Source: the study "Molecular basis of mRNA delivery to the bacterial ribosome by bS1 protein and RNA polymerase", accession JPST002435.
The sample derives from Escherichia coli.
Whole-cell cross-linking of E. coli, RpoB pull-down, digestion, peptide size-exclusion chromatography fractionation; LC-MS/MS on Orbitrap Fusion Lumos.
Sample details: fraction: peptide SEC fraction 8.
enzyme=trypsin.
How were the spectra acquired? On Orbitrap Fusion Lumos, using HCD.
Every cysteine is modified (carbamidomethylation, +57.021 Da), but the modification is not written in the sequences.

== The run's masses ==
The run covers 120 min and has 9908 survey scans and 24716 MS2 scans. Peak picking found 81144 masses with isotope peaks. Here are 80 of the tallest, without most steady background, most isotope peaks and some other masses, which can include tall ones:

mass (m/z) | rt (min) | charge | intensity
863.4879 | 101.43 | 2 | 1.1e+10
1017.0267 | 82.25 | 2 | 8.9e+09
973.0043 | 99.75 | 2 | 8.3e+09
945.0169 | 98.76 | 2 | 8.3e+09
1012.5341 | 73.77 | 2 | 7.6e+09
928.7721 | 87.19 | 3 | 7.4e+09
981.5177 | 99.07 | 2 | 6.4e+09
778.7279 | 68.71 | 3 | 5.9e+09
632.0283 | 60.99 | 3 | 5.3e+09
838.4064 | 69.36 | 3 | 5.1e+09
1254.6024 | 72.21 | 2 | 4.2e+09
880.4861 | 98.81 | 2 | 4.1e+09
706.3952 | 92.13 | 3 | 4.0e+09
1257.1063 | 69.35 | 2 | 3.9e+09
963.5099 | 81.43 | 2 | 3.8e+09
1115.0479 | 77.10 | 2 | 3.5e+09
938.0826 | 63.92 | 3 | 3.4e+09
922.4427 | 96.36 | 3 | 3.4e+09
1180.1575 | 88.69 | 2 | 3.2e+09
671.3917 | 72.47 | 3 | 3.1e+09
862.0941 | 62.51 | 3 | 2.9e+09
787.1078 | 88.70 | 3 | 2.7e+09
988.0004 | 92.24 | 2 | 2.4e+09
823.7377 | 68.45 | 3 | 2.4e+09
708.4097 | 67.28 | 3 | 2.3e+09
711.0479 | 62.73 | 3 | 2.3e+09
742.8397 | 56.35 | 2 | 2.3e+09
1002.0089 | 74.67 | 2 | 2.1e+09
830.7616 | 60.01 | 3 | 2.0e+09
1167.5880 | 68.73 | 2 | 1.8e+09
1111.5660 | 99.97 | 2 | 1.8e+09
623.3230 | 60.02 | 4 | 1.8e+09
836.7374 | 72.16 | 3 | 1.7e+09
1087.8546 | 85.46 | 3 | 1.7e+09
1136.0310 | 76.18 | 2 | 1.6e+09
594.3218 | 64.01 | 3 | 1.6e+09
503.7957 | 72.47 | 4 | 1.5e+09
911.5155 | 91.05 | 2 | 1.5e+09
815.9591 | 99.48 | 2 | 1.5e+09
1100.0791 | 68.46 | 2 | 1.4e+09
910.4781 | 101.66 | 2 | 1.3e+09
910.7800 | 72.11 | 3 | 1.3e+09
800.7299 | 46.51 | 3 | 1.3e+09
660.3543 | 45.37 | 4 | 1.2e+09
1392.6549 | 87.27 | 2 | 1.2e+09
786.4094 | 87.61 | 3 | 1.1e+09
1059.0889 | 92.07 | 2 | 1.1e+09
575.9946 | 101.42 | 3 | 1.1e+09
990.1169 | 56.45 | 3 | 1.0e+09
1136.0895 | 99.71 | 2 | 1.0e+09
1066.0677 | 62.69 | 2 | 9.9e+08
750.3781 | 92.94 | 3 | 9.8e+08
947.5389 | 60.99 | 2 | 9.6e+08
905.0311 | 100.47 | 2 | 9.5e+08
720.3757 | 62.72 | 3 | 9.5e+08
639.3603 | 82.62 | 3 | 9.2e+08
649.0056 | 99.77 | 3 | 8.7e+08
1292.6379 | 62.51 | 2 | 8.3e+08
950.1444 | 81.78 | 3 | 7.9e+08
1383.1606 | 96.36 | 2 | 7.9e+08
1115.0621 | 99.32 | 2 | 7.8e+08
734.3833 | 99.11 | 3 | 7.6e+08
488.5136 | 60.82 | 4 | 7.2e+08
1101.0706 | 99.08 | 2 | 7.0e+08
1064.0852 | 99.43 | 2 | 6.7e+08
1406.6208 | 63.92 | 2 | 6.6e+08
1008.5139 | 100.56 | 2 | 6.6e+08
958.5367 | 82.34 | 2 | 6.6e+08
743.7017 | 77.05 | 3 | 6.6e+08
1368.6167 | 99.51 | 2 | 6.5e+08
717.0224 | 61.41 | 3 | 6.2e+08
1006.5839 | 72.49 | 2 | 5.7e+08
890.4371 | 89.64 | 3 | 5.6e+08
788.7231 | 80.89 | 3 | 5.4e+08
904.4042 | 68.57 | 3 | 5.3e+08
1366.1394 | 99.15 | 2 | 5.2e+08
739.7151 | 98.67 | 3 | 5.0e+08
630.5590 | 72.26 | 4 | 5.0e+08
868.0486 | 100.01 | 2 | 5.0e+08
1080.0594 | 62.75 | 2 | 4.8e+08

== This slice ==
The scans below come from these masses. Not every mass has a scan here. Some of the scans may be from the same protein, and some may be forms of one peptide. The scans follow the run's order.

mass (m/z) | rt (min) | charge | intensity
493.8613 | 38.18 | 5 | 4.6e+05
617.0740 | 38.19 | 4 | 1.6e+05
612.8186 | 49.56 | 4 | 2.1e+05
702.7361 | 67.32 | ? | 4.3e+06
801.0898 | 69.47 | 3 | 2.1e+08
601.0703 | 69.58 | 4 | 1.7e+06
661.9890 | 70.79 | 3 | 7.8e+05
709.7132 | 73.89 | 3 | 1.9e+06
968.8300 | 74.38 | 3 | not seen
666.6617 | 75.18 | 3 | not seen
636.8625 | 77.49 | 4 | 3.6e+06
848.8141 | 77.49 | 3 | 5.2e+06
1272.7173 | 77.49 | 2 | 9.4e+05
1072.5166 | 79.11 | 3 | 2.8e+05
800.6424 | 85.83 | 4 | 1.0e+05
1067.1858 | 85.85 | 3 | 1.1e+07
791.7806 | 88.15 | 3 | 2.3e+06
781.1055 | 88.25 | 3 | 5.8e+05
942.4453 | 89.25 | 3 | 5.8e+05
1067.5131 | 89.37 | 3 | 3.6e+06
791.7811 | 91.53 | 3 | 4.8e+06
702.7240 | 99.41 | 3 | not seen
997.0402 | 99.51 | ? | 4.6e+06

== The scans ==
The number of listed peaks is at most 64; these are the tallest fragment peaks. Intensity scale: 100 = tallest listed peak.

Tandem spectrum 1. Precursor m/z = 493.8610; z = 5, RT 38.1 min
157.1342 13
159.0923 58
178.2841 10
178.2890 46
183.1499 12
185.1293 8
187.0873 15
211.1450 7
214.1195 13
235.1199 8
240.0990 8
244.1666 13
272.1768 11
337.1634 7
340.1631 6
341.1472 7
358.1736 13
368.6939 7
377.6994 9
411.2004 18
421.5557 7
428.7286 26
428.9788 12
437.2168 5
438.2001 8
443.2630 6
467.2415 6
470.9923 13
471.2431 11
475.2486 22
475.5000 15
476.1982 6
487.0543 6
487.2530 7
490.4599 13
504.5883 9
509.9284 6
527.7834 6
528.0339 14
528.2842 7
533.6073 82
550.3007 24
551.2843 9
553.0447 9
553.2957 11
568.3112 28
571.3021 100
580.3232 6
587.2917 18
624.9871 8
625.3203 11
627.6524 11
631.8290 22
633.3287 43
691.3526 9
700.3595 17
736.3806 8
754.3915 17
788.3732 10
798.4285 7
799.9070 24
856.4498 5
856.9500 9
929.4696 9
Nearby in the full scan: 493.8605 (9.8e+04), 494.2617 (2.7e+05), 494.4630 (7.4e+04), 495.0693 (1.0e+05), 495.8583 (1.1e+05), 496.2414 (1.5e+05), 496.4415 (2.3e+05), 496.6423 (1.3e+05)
Proposed peptides:
  QQTPLWLAQHPHVMAFHQAPK (99%)
Protein: Ribosome rescue factor SmrB (smrB, P0A8B2)
Identified fragments: 157.1342 [internal-LA-CO] | 159.0923 [imm W] | 183.1499 [internal-PL-CO] | 185.1293 [internal-LA] | 211.1450 [internal-PL] | 235.1199 [internal-HP] | 240.0990 [b2-NH3] | 244.1666 [y2] | 337.1634 [internal-AQH] | 340.1631 [b3-H2O] | 341.1472 [b3-NH3] | 358.1736 [b3] | 421.5557 [y11+++] | 437.2168 [b4-H2O] | 438.2001 [b4-NH3] | 443.2630 [y4] | 467.2415 [y12+++] | 490.4599 [precursor-NH3^5] | 509.9284 [y13+++] | 533.6073 [y14+++] | 550.3007 [b5-H2O] | 551.2843 [b5-NH3] | 568.3112 [b5] | 571.3021 [y15+++] | 580.3232 [y5] | 631.8290 [y11++] | 633.3287 [y16+++] | 700.3595 [y12++] | 736.3806 [b6-H2O] | 754.3915 [b6] | 798.4285 [y7] | 799.9070 [y14++] | 856.4498 [y15++] | 856.9500 [y15++ isotope] | 929.4696 [y8]

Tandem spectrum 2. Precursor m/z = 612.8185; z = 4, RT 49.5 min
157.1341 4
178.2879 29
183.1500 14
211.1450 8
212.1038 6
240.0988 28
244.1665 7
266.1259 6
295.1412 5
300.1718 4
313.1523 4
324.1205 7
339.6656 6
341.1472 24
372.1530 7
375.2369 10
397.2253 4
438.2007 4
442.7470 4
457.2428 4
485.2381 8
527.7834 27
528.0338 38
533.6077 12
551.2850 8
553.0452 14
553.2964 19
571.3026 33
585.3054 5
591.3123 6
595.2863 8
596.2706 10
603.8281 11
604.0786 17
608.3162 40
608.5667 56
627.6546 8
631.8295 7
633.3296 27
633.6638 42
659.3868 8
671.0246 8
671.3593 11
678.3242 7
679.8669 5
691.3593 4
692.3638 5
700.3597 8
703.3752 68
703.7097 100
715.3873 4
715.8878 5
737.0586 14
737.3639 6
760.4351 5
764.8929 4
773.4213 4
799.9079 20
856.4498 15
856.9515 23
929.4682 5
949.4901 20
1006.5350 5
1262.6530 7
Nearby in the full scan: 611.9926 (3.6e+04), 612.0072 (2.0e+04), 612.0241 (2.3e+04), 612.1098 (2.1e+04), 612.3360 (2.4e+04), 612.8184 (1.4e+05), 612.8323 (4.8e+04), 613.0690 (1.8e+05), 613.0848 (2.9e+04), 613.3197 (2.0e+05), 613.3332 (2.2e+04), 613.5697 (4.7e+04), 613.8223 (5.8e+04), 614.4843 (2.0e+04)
Relative to scan 1, this peptide measures about 17.02 Da lighter. Shared peaks include scan 1's y8, y11++, y12++, y14++, y14+++, y15++, y15+++ and y16+++. Moved by the same mass: scan 1's b3 to 341.1472, b5 to 551.2850, b6 to 737.3639.
Proposed peptides:
  (pyro)-QQTPLWLAQHPHVMAFHQAPK (99%)
Protein: Ribosome rescue factor SmrB (smrB, P0A8B2)
Identified fragments: 183.1500 [internal-PL-CO] | 211.1450 [internal-PL] | 212.1038 [a2] | 240.0988 [b2] | 244.1665 [y2] | 266.1259 [internal-QH] | 300.1718 [internal-LW] | 313.1523 [a3] | 324.1205 [b3-NH3] | 341.1472 [b3] | 397.2253 [internal-PLW] | 438.2007 [b4] | 527.7834 [y18++++] | 528.0338 [y18++++ isotope] | 533.6077 [y14+++] | 551.2850 [b5] | 553.0452 [y19++++] | 553.2964 [y19++++ isotope] | 571.3026 [y15+++] | 608.3162 [precursor-H2O++++] | 608.5667 [precursor-NH3++++] | 631.8295 [y11++] | 633.3296 [y16+++] | 633.6638 [y16+++ isotope] | 671.0246 [y17+++] | 671.3593 [y17+++ isotope] | 700.3597 [y12++] | 703.3752 [y18+++] | 703.7097 [y18+++ isotope] | 737.0586 [y19+++] | 737.3639 [b6] | 799.9079 [y14++] | 856.4498 [y15++] | 856.9515 [y15++ isotope] | 929.4682 [y8] | 949.4901 [y16++] | 1262.6530 [y11]

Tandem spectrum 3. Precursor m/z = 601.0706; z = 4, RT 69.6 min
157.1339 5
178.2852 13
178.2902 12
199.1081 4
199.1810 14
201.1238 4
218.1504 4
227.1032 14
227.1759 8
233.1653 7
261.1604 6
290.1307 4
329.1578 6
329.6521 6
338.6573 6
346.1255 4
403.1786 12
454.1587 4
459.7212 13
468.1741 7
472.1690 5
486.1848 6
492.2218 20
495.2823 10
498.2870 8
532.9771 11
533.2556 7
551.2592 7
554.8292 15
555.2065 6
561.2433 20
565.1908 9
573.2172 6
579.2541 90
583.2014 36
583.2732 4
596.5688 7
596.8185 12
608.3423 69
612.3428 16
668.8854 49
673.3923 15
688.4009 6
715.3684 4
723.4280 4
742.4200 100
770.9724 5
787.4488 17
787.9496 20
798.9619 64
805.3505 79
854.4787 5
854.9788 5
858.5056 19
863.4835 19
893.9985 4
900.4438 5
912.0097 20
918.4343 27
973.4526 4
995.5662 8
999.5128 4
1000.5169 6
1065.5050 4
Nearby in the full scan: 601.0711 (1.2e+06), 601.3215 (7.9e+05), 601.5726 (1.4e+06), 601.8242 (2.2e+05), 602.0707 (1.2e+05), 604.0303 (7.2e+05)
Proposed peptides:
  RGDYSPELFLDLHGLTQLQAK (99%)
Protein: Ribosome rescue factor SmrB (smrB, P0A8B2)
Identified fragments: 199.1081 [internal-PE-CO] | 201.1238 [y2-NH3] | 218.1504 [y2] | 227.1032 [internal-PE] | 233.1653 [internal-LF-CO] | 261.1604 [internal-LF] | 290.1307 [b5++] | 329.1578 [b3] | 329.6521 [b6-H2O++] | 338.6573 [b6++] | 403.1786 [b7++] | 459.7212 [b8++] | 492.2218 [b4] | 495.2823 [y13+++] | 498.2870 [y9++] | 532.9771 [y14+++] | 533.2556 [b9++] | 551.2592 [a5] | 554.8292 [y10++] | 561.2433 [b5-H2O] | 579.2541 [b5] | 596.5688 [precursor-H2O++++] | 596.8185 [precursor-NH3++++] | 608.3423 [y16+++] | 612.3428 [y11++] | 668.8854 [y12++] | 688.4009 [y6] | 715.3684 [internal-PELFLD] | 742.4200 [y13++] | 798.9619 [y14++] | 805.3505 [b7] | 854.4787 [y15-H2O++] | 854.9788 [y15-H2O++ isotope] | 858.5056 [y8] | 863.4835 [y15++] | 912.0097 [y16++] | 918.4343 [b8] | 995.5662 [y9] | 1065.5050 [b9]

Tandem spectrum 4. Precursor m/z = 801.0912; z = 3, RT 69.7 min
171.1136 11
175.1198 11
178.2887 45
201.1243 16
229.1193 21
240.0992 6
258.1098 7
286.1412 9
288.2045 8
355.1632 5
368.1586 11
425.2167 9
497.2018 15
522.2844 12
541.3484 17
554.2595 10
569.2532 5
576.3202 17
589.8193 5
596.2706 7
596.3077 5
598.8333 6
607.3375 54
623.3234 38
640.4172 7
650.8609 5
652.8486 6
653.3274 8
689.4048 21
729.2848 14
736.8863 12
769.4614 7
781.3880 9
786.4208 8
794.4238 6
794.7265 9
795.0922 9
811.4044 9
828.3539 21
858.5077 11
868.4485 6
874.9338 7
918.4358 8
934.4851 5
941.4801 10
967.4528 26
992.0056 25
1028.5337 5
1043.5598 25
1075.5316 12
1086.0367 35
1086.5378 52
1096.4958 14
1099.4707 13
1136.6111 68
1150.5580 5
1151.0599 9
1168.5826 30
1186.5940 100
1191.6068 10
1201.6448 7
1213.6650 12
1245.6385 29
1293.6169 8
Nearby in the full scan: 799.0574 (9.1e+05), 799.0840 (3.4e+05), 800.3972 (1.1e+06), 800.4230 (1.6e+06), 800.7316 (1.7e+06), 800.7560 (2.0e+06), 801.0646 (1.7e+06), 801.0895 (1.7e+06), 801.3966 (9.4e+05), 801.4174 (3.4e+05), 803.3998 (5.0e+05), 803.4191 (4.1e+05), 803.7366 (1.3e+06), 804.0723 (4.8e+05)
Proposed peptides:
  RGDYSPELFLDLHGLTQLQAK (60%)
  something else (40%)
Protein: Ribosome rescue factor SmrB (smrB, P0A8B2), if the peptide is right
Identified fragments: 201.1243 [y2-NH3] | 795.0922 [precursor-H2O+++] | 858.5077 [y8] | 918.4358 [b8] | 1028.5337 [b18++] | 1086.0367 [y19-NH3++] | 1086.5378 [y19-NH3++ isotope] | 1293.6169 [b11]
Probably mixed in: KATIVNAGSSDFLEGEQVEYSR (3+, m/z 800.73): 175.1198 [y1] | 425.2167 [y3] | 554.2595 [y4] | 653.3274 [y5] | 781.3880 [y6] | 967.4528 [y8] | 1096.4958 [y9] | 1191.6068 [b12]

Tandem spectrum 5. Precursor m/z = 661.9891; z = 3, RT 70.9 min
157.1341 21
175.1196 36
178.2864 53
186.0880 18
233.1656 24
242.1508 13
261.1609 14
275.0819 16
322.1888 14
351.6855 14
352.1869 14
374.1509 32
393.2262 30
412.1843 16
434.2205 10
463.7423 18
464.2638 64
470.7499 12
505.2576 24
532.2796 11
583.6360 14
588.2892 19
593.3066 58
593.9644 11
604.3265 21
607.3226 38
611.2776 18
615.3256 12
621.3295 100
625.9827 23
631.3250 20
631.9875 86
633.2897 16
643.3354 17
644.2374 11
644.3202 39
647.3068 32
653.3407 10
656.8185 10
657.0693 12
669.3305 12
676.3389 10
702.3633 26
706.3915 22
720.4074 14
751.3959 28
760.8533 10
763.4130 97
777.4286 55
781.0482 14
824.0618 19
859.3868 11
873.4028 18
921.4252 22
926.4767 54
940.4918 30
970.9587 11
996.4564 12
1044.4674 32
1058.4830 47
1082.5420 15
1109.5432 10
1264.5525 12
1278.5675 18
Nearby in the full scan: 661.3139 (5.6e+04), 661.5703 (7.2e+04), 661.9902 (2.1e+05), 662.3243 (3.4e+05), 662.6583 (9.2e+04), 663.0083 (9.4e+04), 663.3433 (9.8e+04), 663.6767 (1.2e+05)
Proposed peptides:
  FIE(me)QDPEGQYGLEAAFR (70%)
  FIEQDPEGQYGLE(me)AAFR (5%)
  FIEQDPE(me)GQYGLEAAFR (5%)
  something else (20%)
Protein: DNA-directed RNA polymerase subunit beta (rpoB, P0A8V4)
Identified fragments (best match): 175.1196 [y1] | 233.1656 [a2] | 261.1609 [b2] | 322.1888 [y2] | 393.2262 [y3] | 412.1843 [internal-PEGQ] | 463.7423 [y8++] | 464.2638 [y4] | 532.2796 [b4] | 593.3066 [y5] | 647.3068 [b5] | 669.3305 [y12++] | 706.3915 [y6] | 763.4130 [y7] | 873.4028 [b7] | 926.4767 [y8] | 1058.4830 [b9] | 1278.5675 [b11]

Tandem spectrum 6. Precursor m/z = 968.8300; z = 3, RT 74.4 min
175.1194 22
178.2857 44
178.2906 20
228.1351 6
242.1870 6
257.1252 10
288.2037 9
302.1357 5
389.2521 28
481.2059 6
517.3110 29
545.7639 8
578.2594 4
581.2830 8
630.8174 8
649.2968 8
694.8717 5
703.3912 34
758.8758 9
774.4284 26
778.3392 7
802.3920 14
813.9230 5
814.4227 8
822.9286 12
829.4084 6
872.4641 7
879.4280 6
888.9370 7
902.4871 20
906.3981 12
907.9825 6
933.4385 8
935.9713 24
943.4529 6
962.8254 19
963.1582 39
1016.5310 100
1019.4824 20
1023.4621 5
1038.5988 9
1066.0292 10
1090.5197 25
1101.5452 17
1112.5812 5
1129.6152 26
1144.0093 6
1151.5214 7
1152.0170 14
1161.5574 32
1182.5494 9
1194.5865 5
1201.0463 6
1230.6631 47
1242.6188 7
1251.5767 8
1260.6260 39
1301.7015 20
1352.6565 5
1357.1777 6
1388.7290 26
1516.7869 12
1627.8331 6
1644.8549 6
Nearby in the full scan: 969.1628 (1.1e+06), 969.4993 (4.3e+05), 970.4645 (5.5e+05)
Proposed peptides:
  FASGSQAEQLAAVQQSATINQAWQTLR (99%)
Protein: Co-chaperone protein HscB (hscB, P0A6M1)
Identified fragments: 175.1194 [y1] | 228.1351 [internal-VQ] | 257.1252 [internal-QQ] | 288.2037 [y2] | 389.2521 [y3] | 517.3110 [y4] | 578.2594 [b6] | 649.2968 [b7] | 694.8717 [y12++] | 703.3912 [y5] | 774.4284 [y6] | 778.3392 [b8] | 813.9230 [y14-H2O++] | 814.4227 [y14-NH3++] | 822.9286 [y14++] | 872.4641 [y15++] | 902.4871 [y7] | 906.3981 [b9] | 907.9825 [y16++] | 962.8254 [precursor-H2O+++] | 963.1582 [precursor-NH3+++] | 1016.5310 [y8] | 1019.4824 [b10] | 1090.5197 [b11] | 1112.5812 [y9-NH3] | 1129.6152 [y9] | 1161.5574 [b12] | 1230.6631 [y10] | 1242.6188 [b13-H2O] | 1260.6260 [b13] | 1301.7015 [y11] | 1388.7290 [y12] | 1516.7869 [y13] | 1627.8331 [y14-NH3] | 1644.8549 [y14]

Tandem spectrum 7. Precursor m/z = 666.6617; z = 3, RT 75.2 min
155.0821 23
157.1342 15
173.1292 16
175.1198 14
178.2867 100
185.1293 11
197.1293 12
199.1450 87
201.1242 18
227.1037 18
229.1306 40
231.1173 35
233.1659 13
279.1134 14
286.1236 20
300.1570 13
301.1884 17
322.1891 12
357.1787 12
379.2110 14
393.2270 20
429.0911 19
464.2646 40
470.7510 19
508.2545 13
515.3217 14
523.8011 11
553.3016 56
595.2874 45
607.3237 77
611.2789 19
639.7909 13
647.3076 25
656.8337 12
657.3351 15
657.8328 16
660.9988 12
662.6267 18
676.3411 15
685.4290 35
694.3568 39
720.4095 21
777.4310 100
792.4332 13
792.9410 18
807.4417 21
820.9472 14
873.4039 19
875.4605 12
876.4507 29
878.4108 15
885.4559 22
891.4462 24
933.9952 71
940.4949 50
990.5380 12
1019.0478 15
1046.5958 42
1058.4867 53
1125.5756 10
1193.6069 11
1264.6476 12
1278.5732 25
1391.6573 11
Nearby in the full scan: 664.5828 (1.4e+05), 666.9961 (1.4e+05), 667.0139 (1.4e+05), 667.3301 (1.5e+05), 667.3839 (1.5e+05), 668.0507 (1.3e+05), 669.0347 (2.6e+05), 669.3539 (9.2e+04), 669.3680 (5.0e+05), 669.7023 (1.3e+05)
Proposed peptides:
  FIE(me)QDPEGQYGLE(me)AAFR (60%)
  FIEQD(me)PEGQYGLE(me)AAFR (25%)
  something else (15%)
Protein: DNA-directed RNA polymerase subunit beta (rpoB, P0A8V4)
Identified fragments (best match): 175.1198 [y1] | 233.1659 [a2] | 322.1891 [y2] | 393.2270 [y3] | 464.2646 [y4] | 470.7510 [y8++] | 607.3237 [y5] | 647.3076 [b5] | 676.3411 [y12++] | 720.4095 [y6] | 777.4310 [y7] | 873.4039 [b7] | 940.4949 [y8] | 1058.4867 [b9] | 1125.5756 [y10] | 1278.5732 [b11] | 1391.6573 [b12]

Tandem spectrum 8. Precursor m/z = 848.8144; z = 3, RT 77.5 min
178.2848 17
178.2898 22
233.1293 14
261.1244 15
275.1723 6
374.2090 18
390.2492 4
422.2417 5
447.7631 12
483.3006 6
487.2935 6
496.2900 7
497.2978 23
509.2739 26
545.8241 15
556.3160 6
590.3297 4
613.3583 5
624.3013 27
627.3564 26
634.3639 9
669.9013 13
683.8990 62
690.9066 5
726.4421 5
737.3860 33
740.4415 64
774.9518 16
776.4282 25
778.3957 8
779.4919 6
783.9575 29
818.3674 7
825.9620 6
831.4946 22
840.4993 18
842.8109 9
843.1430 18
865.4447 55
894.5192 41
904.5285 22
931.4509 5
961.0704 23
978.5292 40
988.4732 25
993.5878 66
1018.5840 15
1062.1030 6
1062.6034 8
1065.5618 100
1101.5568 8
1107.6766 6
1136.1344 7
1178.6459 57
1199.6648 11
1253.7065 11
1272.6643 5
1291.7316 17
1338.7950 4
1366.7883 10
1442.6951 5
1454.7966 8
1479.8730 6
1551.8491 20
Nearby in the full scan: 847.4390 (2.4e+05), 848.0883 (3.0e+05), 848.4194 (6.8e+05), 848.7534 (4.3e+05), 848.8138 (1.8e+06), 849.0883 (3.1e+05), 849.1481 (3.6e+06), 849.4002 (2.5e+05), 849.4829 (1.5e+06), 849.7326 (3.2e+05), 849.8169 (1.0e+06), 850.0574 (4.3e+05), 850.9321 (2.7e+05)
Proposed peptides:
  GKRPQVLDVPYLLSIQLDSFQK (99%)
Protein: DNA-directed RNA polymerase subunit beta (rpoB, P0A8V4)
Identified fragments: 233.1293 [internal-PY-CO] | 261.1244 [internal-PY] | 275.1723 [y2] | 374.2090 [internal-PYL] | 390.2492 [b7++] | 422.2417 [y3] | 447.7631 [b8++] | 487.2935 [internal-PYLL] | 497.2978 [b9++] | 509.2739 [y4] | 545.8241 [b10++] | 624.3013 [y5] | 627.3564 [b11++] | 683.8990 [b12++] | 737.3860 [y6] | 740.4415 [b13++] | 774.9518 [b14-H2O++] | 776.4282 [y13++] | 779.4919 [b7] | 783.9575 [b14++] | 825.9620 [y14++] | 831.4946 [b15-H2O++] | 840.4993 [b15++] | 842.8109 [precursor-H2O+++] | 843.1430 [precursor-NH3+++] | 865.4447 [y7] | 894.5192 [b8] | 904.5285 [b16++] | 961.0704 [b17++] | 978.5292 [y8] | 993.5878 [b9] | 1018.5840 [b18++] | 1062.1030 [b19++] | 1062.6034 [b19++ isotope] | 1065.5618 [y9] | 1178.6459 [y10] | 1199.6648 [b21++] | 1253.7065 [b11] | 1291.7316 [y11] | 1338.7950 [a12] | 1366.7883 [b12] | 1454.7966 [y12] | 1479.8730 [b13] | 1551.8491 [y13]

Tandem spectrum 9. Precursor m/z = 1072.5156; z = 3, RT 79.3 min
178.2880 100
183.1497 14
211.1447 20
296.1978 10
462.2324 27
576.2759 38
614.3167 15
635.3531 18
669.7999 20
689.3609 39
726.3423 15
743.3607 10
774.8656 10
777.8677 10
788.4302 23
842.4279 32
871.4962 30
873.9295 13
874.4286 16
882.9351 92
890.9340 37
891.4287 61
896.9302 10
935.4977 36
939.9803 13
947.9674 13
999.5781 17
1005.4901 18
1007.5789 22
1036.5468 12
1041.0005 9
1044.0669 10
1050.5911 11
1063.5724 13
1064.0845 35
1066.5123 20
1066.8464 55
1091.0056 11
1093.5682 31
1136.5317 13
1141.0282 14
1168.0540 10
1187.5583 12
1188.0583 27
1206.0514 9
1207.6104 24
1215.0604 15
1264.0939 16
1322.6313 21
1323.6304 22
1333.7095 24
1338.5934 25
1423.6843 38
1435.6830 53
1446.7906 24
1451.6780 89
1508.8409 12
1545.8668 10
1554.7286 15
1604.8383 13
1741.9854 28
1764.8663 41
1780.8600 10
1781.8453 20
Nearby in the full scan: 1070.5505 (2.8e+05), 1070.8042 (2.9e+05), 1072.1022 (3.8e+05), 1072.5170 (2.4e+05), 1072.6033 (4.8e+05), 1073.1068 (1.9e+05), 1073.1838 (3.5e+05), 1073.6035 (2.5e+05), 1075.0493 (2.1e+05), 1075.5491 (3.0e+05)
Proposed peptides:
  DIKEQEVYM(ox)GEIPLMTDNGTFVINGTER (99%)
Protein: DNA-directed RNA polymerase subunit beta (rpoB, P0A8V4)
Identified fragments: 183.1497 [internal-IP-CO] | 211.1447 [internal-IP] | 462.2324 [y4] | 576.2759 [y5] | 614.3167 [b5] | 669.7999 [b11++] | 689.3609 [y6] | 726.3423 [b12++] | 743.3607 [b6] | 774.8656 [b13++] | 777.8677 [y14++] | 788.4302 [y7] | 842.4279 [b7] | 873.9295 [y16-H2O++] | 874.4286 [y16-NH3++] | 882.9351 [y16++] | 896.9302 [b15++] | 935.4977 [y8] | 1005.4901 [b8] | 1036.5468 [y9] | 1066.5123 [precursor-H2O+++] | 1066.8464 [precursor-NH3+++] | 1093.5682 [y10] | 1141.0282 [b20++] | 1187.5583 [y21++] | 1188.0583 [y21++ isotope] | 1206.0514 [b21-NH3++] | 1207.6104 [y11] | 1264.0939 [b22++] | 1322.6313 [y12] | 1323.6304 [y12 isotope] | 1338.5934 [b11] | 1423.6843 [y13] | 1451.6780 [b12] | 1554.7286 [y14] | 1764.8663 [y16]

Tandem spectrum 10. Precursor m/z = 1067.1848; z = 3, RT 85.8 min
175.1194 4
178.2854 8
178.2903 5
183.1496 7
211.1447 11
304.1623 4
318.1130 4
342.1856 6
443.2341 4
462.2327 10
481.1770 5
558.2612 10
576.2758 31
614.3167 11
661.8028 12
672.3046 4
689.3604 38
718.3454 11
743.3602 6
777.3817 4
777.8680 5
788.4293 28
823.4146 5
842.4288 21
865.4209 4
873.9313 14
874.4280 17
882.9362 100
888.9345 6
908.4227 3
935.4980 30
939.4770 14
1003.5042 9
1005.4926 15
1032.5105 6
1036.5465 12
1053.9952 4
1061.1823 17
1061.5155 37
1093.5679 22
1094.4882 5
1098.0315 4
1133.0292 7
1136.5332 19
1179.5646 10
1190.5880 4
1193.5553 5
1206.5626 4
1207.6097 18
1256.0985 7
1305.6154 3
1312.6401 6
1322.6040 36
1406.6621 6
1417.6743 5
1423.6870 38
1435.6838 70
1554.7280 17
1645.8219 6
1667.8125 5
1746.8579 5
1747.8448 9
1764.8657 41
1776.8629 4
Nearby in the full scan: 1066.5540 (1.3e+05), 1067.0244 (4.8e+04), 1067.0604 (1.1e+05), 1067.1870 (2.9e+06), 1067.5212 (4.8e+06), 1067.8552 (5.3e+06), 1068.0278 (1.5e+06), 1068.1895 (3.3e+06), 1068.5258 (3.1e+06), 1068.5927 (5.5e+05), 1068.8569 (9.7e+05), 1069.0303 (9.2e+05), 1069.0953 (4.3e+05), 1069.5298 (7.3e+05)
Relative to scan 9, the neutral mass is about 15.99 Da lighter. The peaks in common include that scan's y9, y10, y11, y13, y14, y14++, y16 and y16++. Shifted by that mass, divided by the ion's charge: that scan's b11 to 1322.6040, b11++ to 661.8028, b12 to 1435.6838, b12++ to 718.3454, b15++ to 888.9345.
Proposed peptides:
  DIKEQEVYMGEIPLMTDNGTFVINGTER (99%)
Protein: DNA-directed RNA polymerase subunit beta (rpoB, P0A8V4)
Identified fragments: 175.1194 [y1] | 183.1496 [internal-IP-CO] | 211.1447 [internal-IP] | 304.1623 [y2] | 318.1130 [internal-MGE] | 342.1856 [internal-PLM] | 443.2341 [internal-PLMT] | 462.2327 [y4] | 481.1770 [internal-YMGE] | 558.2612 [y5-H2O] | 576.2758 [y5] | 614.3167 [b5] | 661.8028 [b11++] | 672.3046 [internal-PLMTDN] | 689.3604 [y6] | 718.3454 [b12++] | 743.3602 [b6] | 777.8680 [y14++] | 788.4293 [y7] | 823.4146 [b14++] | 842.4288 [b7] | 873.9313 [y16-H2O++] | 874.4280 [y16-NH3++] | 882.9362 [y16++] | 888.9345 [b15++] | 935.4980 [y8] | 939.4770 [y17++] | 1005.4926 [b8] | 1032.5105 [y19++] | 1036.5465 [y9] | 1053.9952 [b18++] | 1061.1823 [precursor-H2O+++] | 1061.5155 [precursor-NH3+++] | 1093.5679 [y10] | 1098.0315 [y20++] | 1133.0292 [b20++] | 1136.5332 [b9] | 1179.5646 [y21++] | 1190.5880 [y11-NH3] | 1193.5553 [b10] | 1206.5626 [b21++] | 1207.6097 [y11] | 1256.0985 [b22++] | 1305.6154 [y12-NH3] | 1312.6401 [b23++] | 1322.6040 [b11] | 1406.6621 [y13-NH3] | 1417.6743 [b12-H2O] | 1423.6870 [y13] | 1435.6838 [b12] | 1554.7280 [y14] | 1645.8219 [b14] | 1667.8125 [y15] | 1746.8579 [y16-H2O] | 1747.8448 [y16-NH3] | 1764.8657 [y16] | 1776.8629 [b15]

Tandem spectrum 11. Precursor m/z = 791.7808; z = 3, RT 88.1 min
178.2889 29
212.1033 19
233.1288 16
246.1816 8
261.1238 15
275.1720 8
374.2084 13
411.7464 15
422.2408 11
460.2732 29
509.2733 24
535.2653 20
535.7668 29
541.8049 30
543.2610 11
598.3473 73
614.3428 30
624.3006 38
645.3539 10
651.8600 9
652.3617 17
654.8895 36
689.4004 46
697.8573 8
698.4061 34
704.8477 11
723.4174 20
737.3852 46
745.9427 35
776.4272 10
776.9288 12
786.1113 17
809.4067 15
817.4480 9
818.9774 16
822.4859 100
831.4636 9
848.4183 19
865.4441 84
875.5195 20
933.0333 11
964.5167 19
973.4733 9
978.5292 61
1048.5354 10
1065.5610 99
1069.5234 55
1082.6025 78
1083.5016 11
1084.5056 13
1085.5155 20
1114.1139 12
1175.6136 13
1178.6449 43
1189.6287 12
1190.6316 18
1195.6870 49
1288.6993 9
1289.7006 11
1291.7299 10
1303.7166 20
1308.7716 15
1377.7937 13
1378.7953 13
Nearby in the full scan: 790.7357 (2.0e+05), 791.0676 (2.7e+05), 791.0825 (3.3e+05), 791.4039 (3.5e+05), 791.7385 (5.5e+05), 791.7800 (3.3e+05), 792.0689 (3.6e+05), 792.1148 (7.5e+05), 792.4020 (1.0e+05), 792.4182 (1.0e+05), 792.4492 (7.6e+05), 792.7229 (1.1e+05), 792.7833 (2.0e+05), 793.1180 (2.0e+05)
Proposed peptides:
  RPQVLD(me)VPYLLSIQLDSFQK (45%)
  R(me)PQVLDVPYLLSIQLDSFQK (40%)
  something else (15%)
Protein: DNA-directed RNA polymerase subunit beta (rpoB, P0A8V4)
Identified fragments (best match): 233.1288 [internal-PY-CO] | 261.1238 [internal-PY] | 275.1720 [y2] | 374.2084 [internal-PYL] | 411.7464 [b7++] | 422.2408 [y3] | 460.2732 [b8++] | 509.2733 [y4] | 541.8049 [b9++] | 598.3473 [b10++] | 624.3006 [y5] | 654.8895 [b11++] | 689.4004 [b12-H2O++] | 698.4061 [b12++] | 723.4174 [b6] | 737.3852 [y6] | 745.9427 [b13-H2O++] | 776.4272 [y13++] | 776.9288 [y13++ isotope] | 786.1113 [precursor-NH3+++] | 817.4480 [y14-NH3++] | 818.9774 [b14++] | 822.4859 [b7] | 848.4183 [y7-NH3] | 865.4441 [y7] | 875.5195 [b15++] | 933.0333 [b16++] | 978.5292 [y8] | 1048.5354 [y9-NH3] | 1065.5610 [y9] | 1082.6025 [b9] | 1114.1139 [b19++] | 1178.6449 [y10] | 1195.6870 [b10] | 1291.7299 [y11] | 1308.7716 [b11] | 1377.7937 [b12-H2O] | 1378.7953 [b12-H2O isotope]

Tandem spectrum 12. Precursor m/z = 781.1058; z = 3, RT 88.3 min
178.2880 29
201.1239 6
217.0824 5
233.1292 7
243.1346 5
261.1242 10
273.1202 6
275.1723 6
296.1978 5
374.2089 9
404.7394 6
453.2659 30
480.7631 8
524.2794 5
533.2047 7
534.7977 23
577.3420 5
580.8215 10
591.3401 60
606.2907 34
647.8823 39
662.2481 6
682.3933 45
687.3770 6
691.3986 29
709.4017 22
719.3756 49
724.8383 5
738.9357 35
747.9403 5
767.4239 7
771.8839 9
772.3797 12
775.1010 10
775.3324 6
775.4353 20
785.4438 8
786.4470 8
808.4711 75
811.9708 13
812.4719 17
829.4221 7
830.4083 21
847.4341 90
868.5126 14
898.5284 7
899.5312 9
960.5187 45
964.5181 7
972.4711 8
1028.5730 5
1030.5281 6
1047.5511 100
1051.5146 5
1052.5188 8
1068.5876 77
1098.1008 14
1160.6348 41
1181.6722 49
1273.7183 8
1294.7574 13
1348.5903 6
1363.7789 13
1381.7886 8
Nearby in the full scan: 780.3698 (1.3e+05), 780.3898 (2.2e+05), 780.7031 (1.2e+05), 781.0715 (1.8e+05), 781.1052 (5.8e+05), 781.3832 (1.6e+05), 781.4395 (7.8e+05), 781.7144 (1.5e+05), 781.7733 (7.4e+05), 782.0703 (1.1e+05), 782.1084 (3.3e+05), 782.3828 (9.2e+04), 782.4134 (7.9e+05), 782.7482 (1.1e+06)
Proposed peptides:
  RPQVLDVPYLLSIQLD(-h2o)SFQK (45%)
  RPQVLDVPYLLSIQLDS(-h2o)FQK (40%)
  something else (15%)
Protein: DNA-directed RNA polymerase subunit beta (rpoB, P0A8V4)
Identified fragments (best match): 201.1239 [internal-LS] | 233.1292 [internal-PY-CO] | 261.1242 [internal-PY] | 275.1723 [y2] | 374.2089 [internal-PYL] | 404.7394 [b7++] | 453.2659 [b8++] | 480.7631 [y8++] | 524.2794 [y9++] | 534.7977 [b9++] | 577.3420 [b5-NH3] | 580.8215 [y10++] | 591.3401 [b10++] | 606.2907 [y5] | 647.8823 [b11++] | 682.3933 [b12-H2O++] | 691.3986 [b12++] | 709.4017 [b6] | 719.3756 [y6] | 738.9357 [b13-H2O++] | 747.9403 [b13++] | 767.4239 [y13++] | 775.1010 [precursor-H2O+++] | 775.4353 [precursor-NH3+++] | 808.4711 [b7] | 811.9708 [b14++] | 812.4719 [b14++ isotope] | 829.4221 [y7-H2O] | 830.4083 [y7-NH3] | 847.4341 [y7] | 868.5126 [b15++] | 960.5187 [y8] | 1030.5281 [y9-NH3] | 1047.5511 [y9] | 1068.5876 [b9] | 1098.1008 [b19++] | 1160.6348 [y10] | 1181.6722 [b10] | 1273.7183 [y11] | 1294.7574 [b11] | 1363.7789 [b12-H2O] | 1381.7886 [b12]

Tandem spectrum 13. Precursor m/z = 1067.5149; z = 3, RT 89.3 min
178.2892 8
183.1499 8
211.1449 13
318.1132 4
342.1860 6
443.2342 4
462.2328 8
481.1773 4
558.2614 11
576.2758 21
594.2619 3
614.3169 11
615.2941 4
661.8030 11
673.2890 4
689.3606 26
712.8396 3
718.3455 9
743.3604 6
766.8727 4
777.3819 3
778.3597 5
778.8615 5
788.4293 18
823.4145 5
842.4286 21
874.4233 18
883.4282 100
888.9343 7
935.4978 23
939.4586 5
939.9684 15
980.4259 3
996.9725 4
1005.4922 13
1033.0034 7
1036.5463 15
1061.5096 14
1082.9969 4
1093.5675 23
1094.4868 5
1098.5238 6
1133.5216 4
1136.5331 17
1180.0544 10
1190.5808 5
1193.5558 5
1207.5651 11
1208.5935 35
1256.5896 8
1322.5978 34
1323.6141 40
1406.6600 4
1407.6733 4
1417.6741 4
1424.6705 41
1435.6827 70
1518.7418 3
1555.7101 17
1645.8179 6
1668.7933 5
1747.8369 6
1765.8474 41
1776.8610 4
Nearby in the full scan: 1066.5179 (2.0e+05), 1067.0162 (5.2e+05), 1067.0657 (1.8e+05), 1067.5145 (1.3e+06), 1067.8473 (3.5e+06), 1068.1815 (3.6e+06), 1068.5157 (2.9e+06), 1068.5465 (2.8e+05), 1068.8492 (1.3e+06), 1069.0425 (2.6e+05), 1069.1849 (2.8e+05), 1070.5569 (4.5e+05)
Relative to scan 10, the neutral mass is about 0.99 Da heavier. Recurring here: scan 10's b15++, y4, y5, y6, y7, y8, y9 and y10. Shifted by that mass, divided by the ion's charge: that scan's b20++ to 1133.5216, b22++ to 1256.5896, y11 to 1208.5935, y13 to 1424.6705, y14 to 1555.7101.
Proposed peptides:
  DIKEQEVYMGEIPLMTDN(deam)GTFVINGTER (99%)
Protein: DNA-directed RNA polymerase subunit beta (rpoB, P0A8V4)
Identified fragments: 183.1499 [internal-IP-CO] | 211.1449 [internal-IP] | 318.1132 [internal-MGE] | 342.1860 [internal-PLM] | 443.2342 [internal-PLMT] | 462.2328 [y4] | 481.1773 [internal-YMGE] | 558.2614 [y5-H2O] | 576.2758 [y5] | 614.3169 [b5] | 661.8030 [b11++] | 673.2890 [internal-PLMTDN(deam)] | 689.3606 [y6] | 712.8396 [y13++] | 718.3455 [b12++] | 743.3604 [b6] | 766.8727 [b13++] | 778.3597 [y14++] | 778.8615 [y14++ isotope] | 788.4293 [y7] | 823.4145 [b14++] | 842.4286 [b7] | 874.4233 [y16-H2O++] | 883.4282 [y16++] | 888.9343 [b15++] | 935.4978 [y8] | 939.4586 [b16++] | 939.9684 [y17++] | 996.9725 [b17++] | 1005.4922 [b8] | 1033.0034 [y19++] | 1036.5463 [y9] | 1061.5096 [precursor-H2O+++] | 1082.9969 [b19++] | 1093.5675 [y10] | 1098.5238 [y20++] | 1133.5216 [b20++] | 1136.5331 [b9] | 1180.0544 [y21++] | 1190.5808 [y11-H2O] | 1193.5558 [b10] | 1208.5935 [y11] | 1256.5896 [b22++] | 1322.5978 [b11] | 1323.6141 [y12] | 1406.6600 [y13-H2O] | 1407.6733 [y13-H2O isotope] | 1417.6741 [b12-H2O] | 1424.6705 [y13] | 1435.6827 [b12] | 1555.7101 [y14] | 1645.8179 [b14] | 1668.7933 [y15] | 1747.8369 [y16-H2O] | 1765.8474 [y16] | 1776.8610 [b15]

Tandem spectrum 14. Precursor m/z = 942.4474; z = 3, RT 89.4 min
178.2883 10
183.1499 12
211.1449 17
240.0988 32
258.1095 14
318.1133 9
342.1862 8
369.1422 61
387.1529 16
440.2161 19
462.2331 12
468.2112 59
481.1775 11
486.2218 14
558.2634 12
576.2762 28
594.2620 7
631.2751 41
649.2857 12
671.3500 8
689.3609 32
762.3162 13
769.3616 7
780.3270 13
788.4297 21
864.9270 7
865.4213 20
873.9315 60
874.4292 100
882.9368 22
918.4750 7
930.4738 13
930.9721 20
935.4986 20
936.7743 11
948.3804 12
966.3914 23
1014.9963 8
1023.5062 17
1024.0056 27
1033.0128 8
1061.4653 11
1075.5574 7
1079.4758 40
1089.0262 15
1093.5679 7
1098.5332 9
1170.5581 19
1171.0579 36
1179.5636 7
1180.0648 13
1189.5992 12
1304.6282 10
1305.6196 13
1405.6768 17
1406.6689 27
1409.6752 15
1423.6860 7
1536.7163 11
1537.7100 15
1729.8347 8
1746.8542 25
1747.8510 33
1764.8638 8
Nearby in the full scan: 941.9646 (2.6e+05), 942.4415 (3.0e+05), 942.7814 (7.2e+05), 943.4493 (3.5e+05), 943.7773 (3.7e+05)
Proposed peptides: no peptide assigned

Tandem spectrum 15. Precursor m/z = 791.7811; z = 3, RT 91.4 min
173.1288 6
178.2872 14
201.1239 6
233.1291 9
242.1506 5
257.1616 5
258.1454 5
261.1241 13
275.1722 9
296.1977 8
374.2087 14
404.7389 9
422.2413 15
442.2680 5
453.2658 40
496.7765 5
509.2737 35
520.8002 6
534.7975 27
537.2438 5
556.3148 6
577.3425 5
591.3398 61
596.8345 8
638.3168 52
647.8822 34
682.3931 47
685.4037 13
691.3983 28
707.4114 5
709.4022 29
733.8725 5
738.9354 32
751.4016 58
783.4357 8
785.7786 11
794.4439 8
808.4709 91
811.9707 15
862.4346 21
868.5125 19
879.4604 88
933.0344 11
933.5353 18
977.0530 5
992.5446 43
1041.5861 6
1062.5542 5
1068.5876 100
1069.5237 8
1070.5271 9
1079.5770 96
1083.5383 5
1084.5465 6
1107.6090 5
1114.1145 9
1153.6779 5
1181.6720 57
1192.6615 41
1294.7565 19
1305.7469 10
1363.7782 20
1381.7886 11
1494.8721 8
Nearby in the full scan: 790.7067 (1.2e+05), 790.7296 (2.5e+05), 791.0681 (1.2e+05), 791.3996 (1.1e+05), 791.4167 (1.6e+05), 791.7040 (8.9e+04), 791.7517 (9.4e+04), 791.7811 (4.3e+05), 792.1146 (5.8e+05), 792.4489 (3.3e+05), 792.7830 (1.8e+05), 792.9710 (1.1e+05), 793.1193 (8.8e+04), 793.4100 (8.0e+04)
Proposed peptides: no peptide assigned

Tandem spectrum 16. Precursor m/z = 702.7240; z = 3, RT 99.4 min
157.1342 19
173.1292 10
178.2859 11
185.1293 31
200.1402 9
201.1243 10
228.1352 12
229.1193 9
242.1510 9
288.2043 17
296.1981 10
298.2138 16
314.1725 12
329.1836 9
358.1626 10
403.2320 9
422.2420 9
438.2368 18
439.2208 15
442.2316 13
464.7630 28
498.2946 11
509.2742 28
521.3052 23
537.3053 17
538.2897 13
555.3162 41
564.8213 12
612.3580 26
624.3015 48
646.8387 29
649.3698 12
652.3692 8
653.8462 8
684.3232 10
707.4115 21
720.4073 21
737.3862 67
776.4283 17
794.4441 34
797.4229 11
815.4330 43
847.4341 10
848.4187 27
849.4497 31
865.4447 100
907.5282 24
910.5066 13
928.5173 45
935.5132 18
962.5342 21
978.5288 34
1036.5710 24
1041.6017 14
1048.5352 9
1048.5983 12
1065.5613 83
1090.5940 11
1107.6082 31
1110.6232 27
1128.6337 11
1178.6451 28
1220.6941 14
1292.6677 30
Compared with scan 8, this peptide measures about 438.27 Da lighter. Shared peaks include that scan's y4, y5, y6, y7, y8, y9, y10 and y13++. Shifted by that mass: that scan's b9 to 555.3162 (b5 here), b11 to 815.4330 (b7 here), b12 to 928.5173 (b8 here), b13 to 1041.6017 (b9 here).
Proposed peptides:
  QVLDVPYLLSIQLDSFQK (99%)
Protein: DNA-directed RNA polymerase subunit beta (rpoB, P0A8V4)
Identified fragments: 173.1292 [internal-LS-CO] | 200.1402 [a2] | 201.1243 [internal-LS] | 228.1352 [b2] | 229.1193 [internal-LD] | 242.1510 [internal-IQ] | 329.1836 [internal-SIQ] | 422.2420 [y3] | 438.2368 [b4-H2O] | 439.2208 [b4-NH3] | 509.2742 [y4] | 537.3053 [b5-H2O] | 538.2897 [b5-NH3] | 555.3162 [b5] | 624.3015 [y5] | 652.3692 [b6] | 737.3862 [y6] | 776.4283 [y13++] | 797.4229 [b7-H2O] | 815.4330 [b7] | 847.4341 [y7-H2O] | 848.4187 [y7-NH3] | 865.4447 [y7] | 910.5066 [b8-H2O] | 928.5173 [b8] | 978.5288 [y8] | 1041.6017 [b9] | 1048.5352 [y9-NH3] | 1065.5613 [y9] | 1110.6232 [b10-H2O] | 1128.6337 [b10] | 1178.6451 [y10]

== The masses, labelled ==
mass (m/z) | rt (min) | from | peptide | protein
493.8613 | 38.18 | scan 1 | QQTPLWLAQHPHVMAFHQAPK | smrB
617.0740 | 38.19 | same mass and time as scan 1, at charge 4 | QQTPLWLAQHPHVMAFHQAPK | smrB
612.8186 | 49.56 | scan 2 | (pyro)-QQTPLWLAQHPHVMAFHQAPK | smrB
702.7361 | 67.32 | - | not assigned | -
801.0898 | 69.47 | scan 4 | RGDYSPELFLDLHGLTQLQAK (uncertain) | smrB, if the peptide is right
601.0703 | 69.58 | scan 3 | RGDYSPELFLDLHGLTQLQAK | smrB
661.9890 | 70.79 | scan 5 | FIE(me)QDPEGQYGLEAAFR (site uncertain) | rpoB
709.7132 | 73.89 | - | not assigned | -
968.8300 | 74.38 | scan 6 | FASGSQAEQLAAVQQSATINQAWQTLR | hscB
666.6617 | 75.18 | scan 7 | FIE(me)QDPEGQYGLE(me)AAFR (site uncertain) | rpoB
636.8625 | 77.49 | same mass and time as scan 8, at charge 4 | GKRPQVLDVPYLLSIQLDSFQK | rpoB
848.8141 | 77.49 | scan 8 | GKRPQVLDVPYLLSIQLDSFQK | rpoB
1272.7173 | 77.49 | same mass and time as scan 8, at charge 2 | GKRPQVLDVPYLLSIQLDSFQK | rpoB
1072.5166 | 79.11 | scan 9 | DIKEQEVYM(ox)GEIPLMTDNGTFVINGTER | rpoB
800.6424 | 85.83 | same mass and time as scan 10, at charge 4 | DIKEQEVYMGEIPLMTDNGTFVINGTER | rpoB
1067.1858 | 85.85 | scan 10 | DIKEQEVYMGEIPLMTDNGTFVINGTER | rpoB
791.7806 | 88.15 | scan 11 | RPQVLD(me)VPYLLSIQLDSFQK (site uncertain) | rpoB
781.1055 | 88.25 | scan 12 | RPQVLDVPYLLSIQLD(-h2o)SFQK (site uncertain) | rpoB
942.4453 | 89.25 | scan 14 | not assigned | -
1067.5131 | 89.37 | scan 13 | DIKEQEVYMGEIPLMTDN(deam)GTFVINGTER | rpoB
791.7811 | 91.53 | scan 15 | not assigned | -
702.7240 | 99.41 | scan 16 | QVLDVPYLLSIQLDSFQK | rpoB
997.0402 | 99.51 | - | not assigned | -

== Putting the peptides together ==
- Scans 1, 2 and 3: 2 peptides of Ribosome rescue factor SmrB (smrB, P0A8B2). These scans cover residues 89-109 and 140-160 of its 183 residues. Scan 4 may belong here too.
- Scans 5, 7, 8, 9, 10, 11, 12, 13 and 16: 5 peptides of DNA-directed RNA polymerase subunit beta (rpoB, P0A8V4). These scans cover residues 16-54 and 116-143 of its 1342 residues.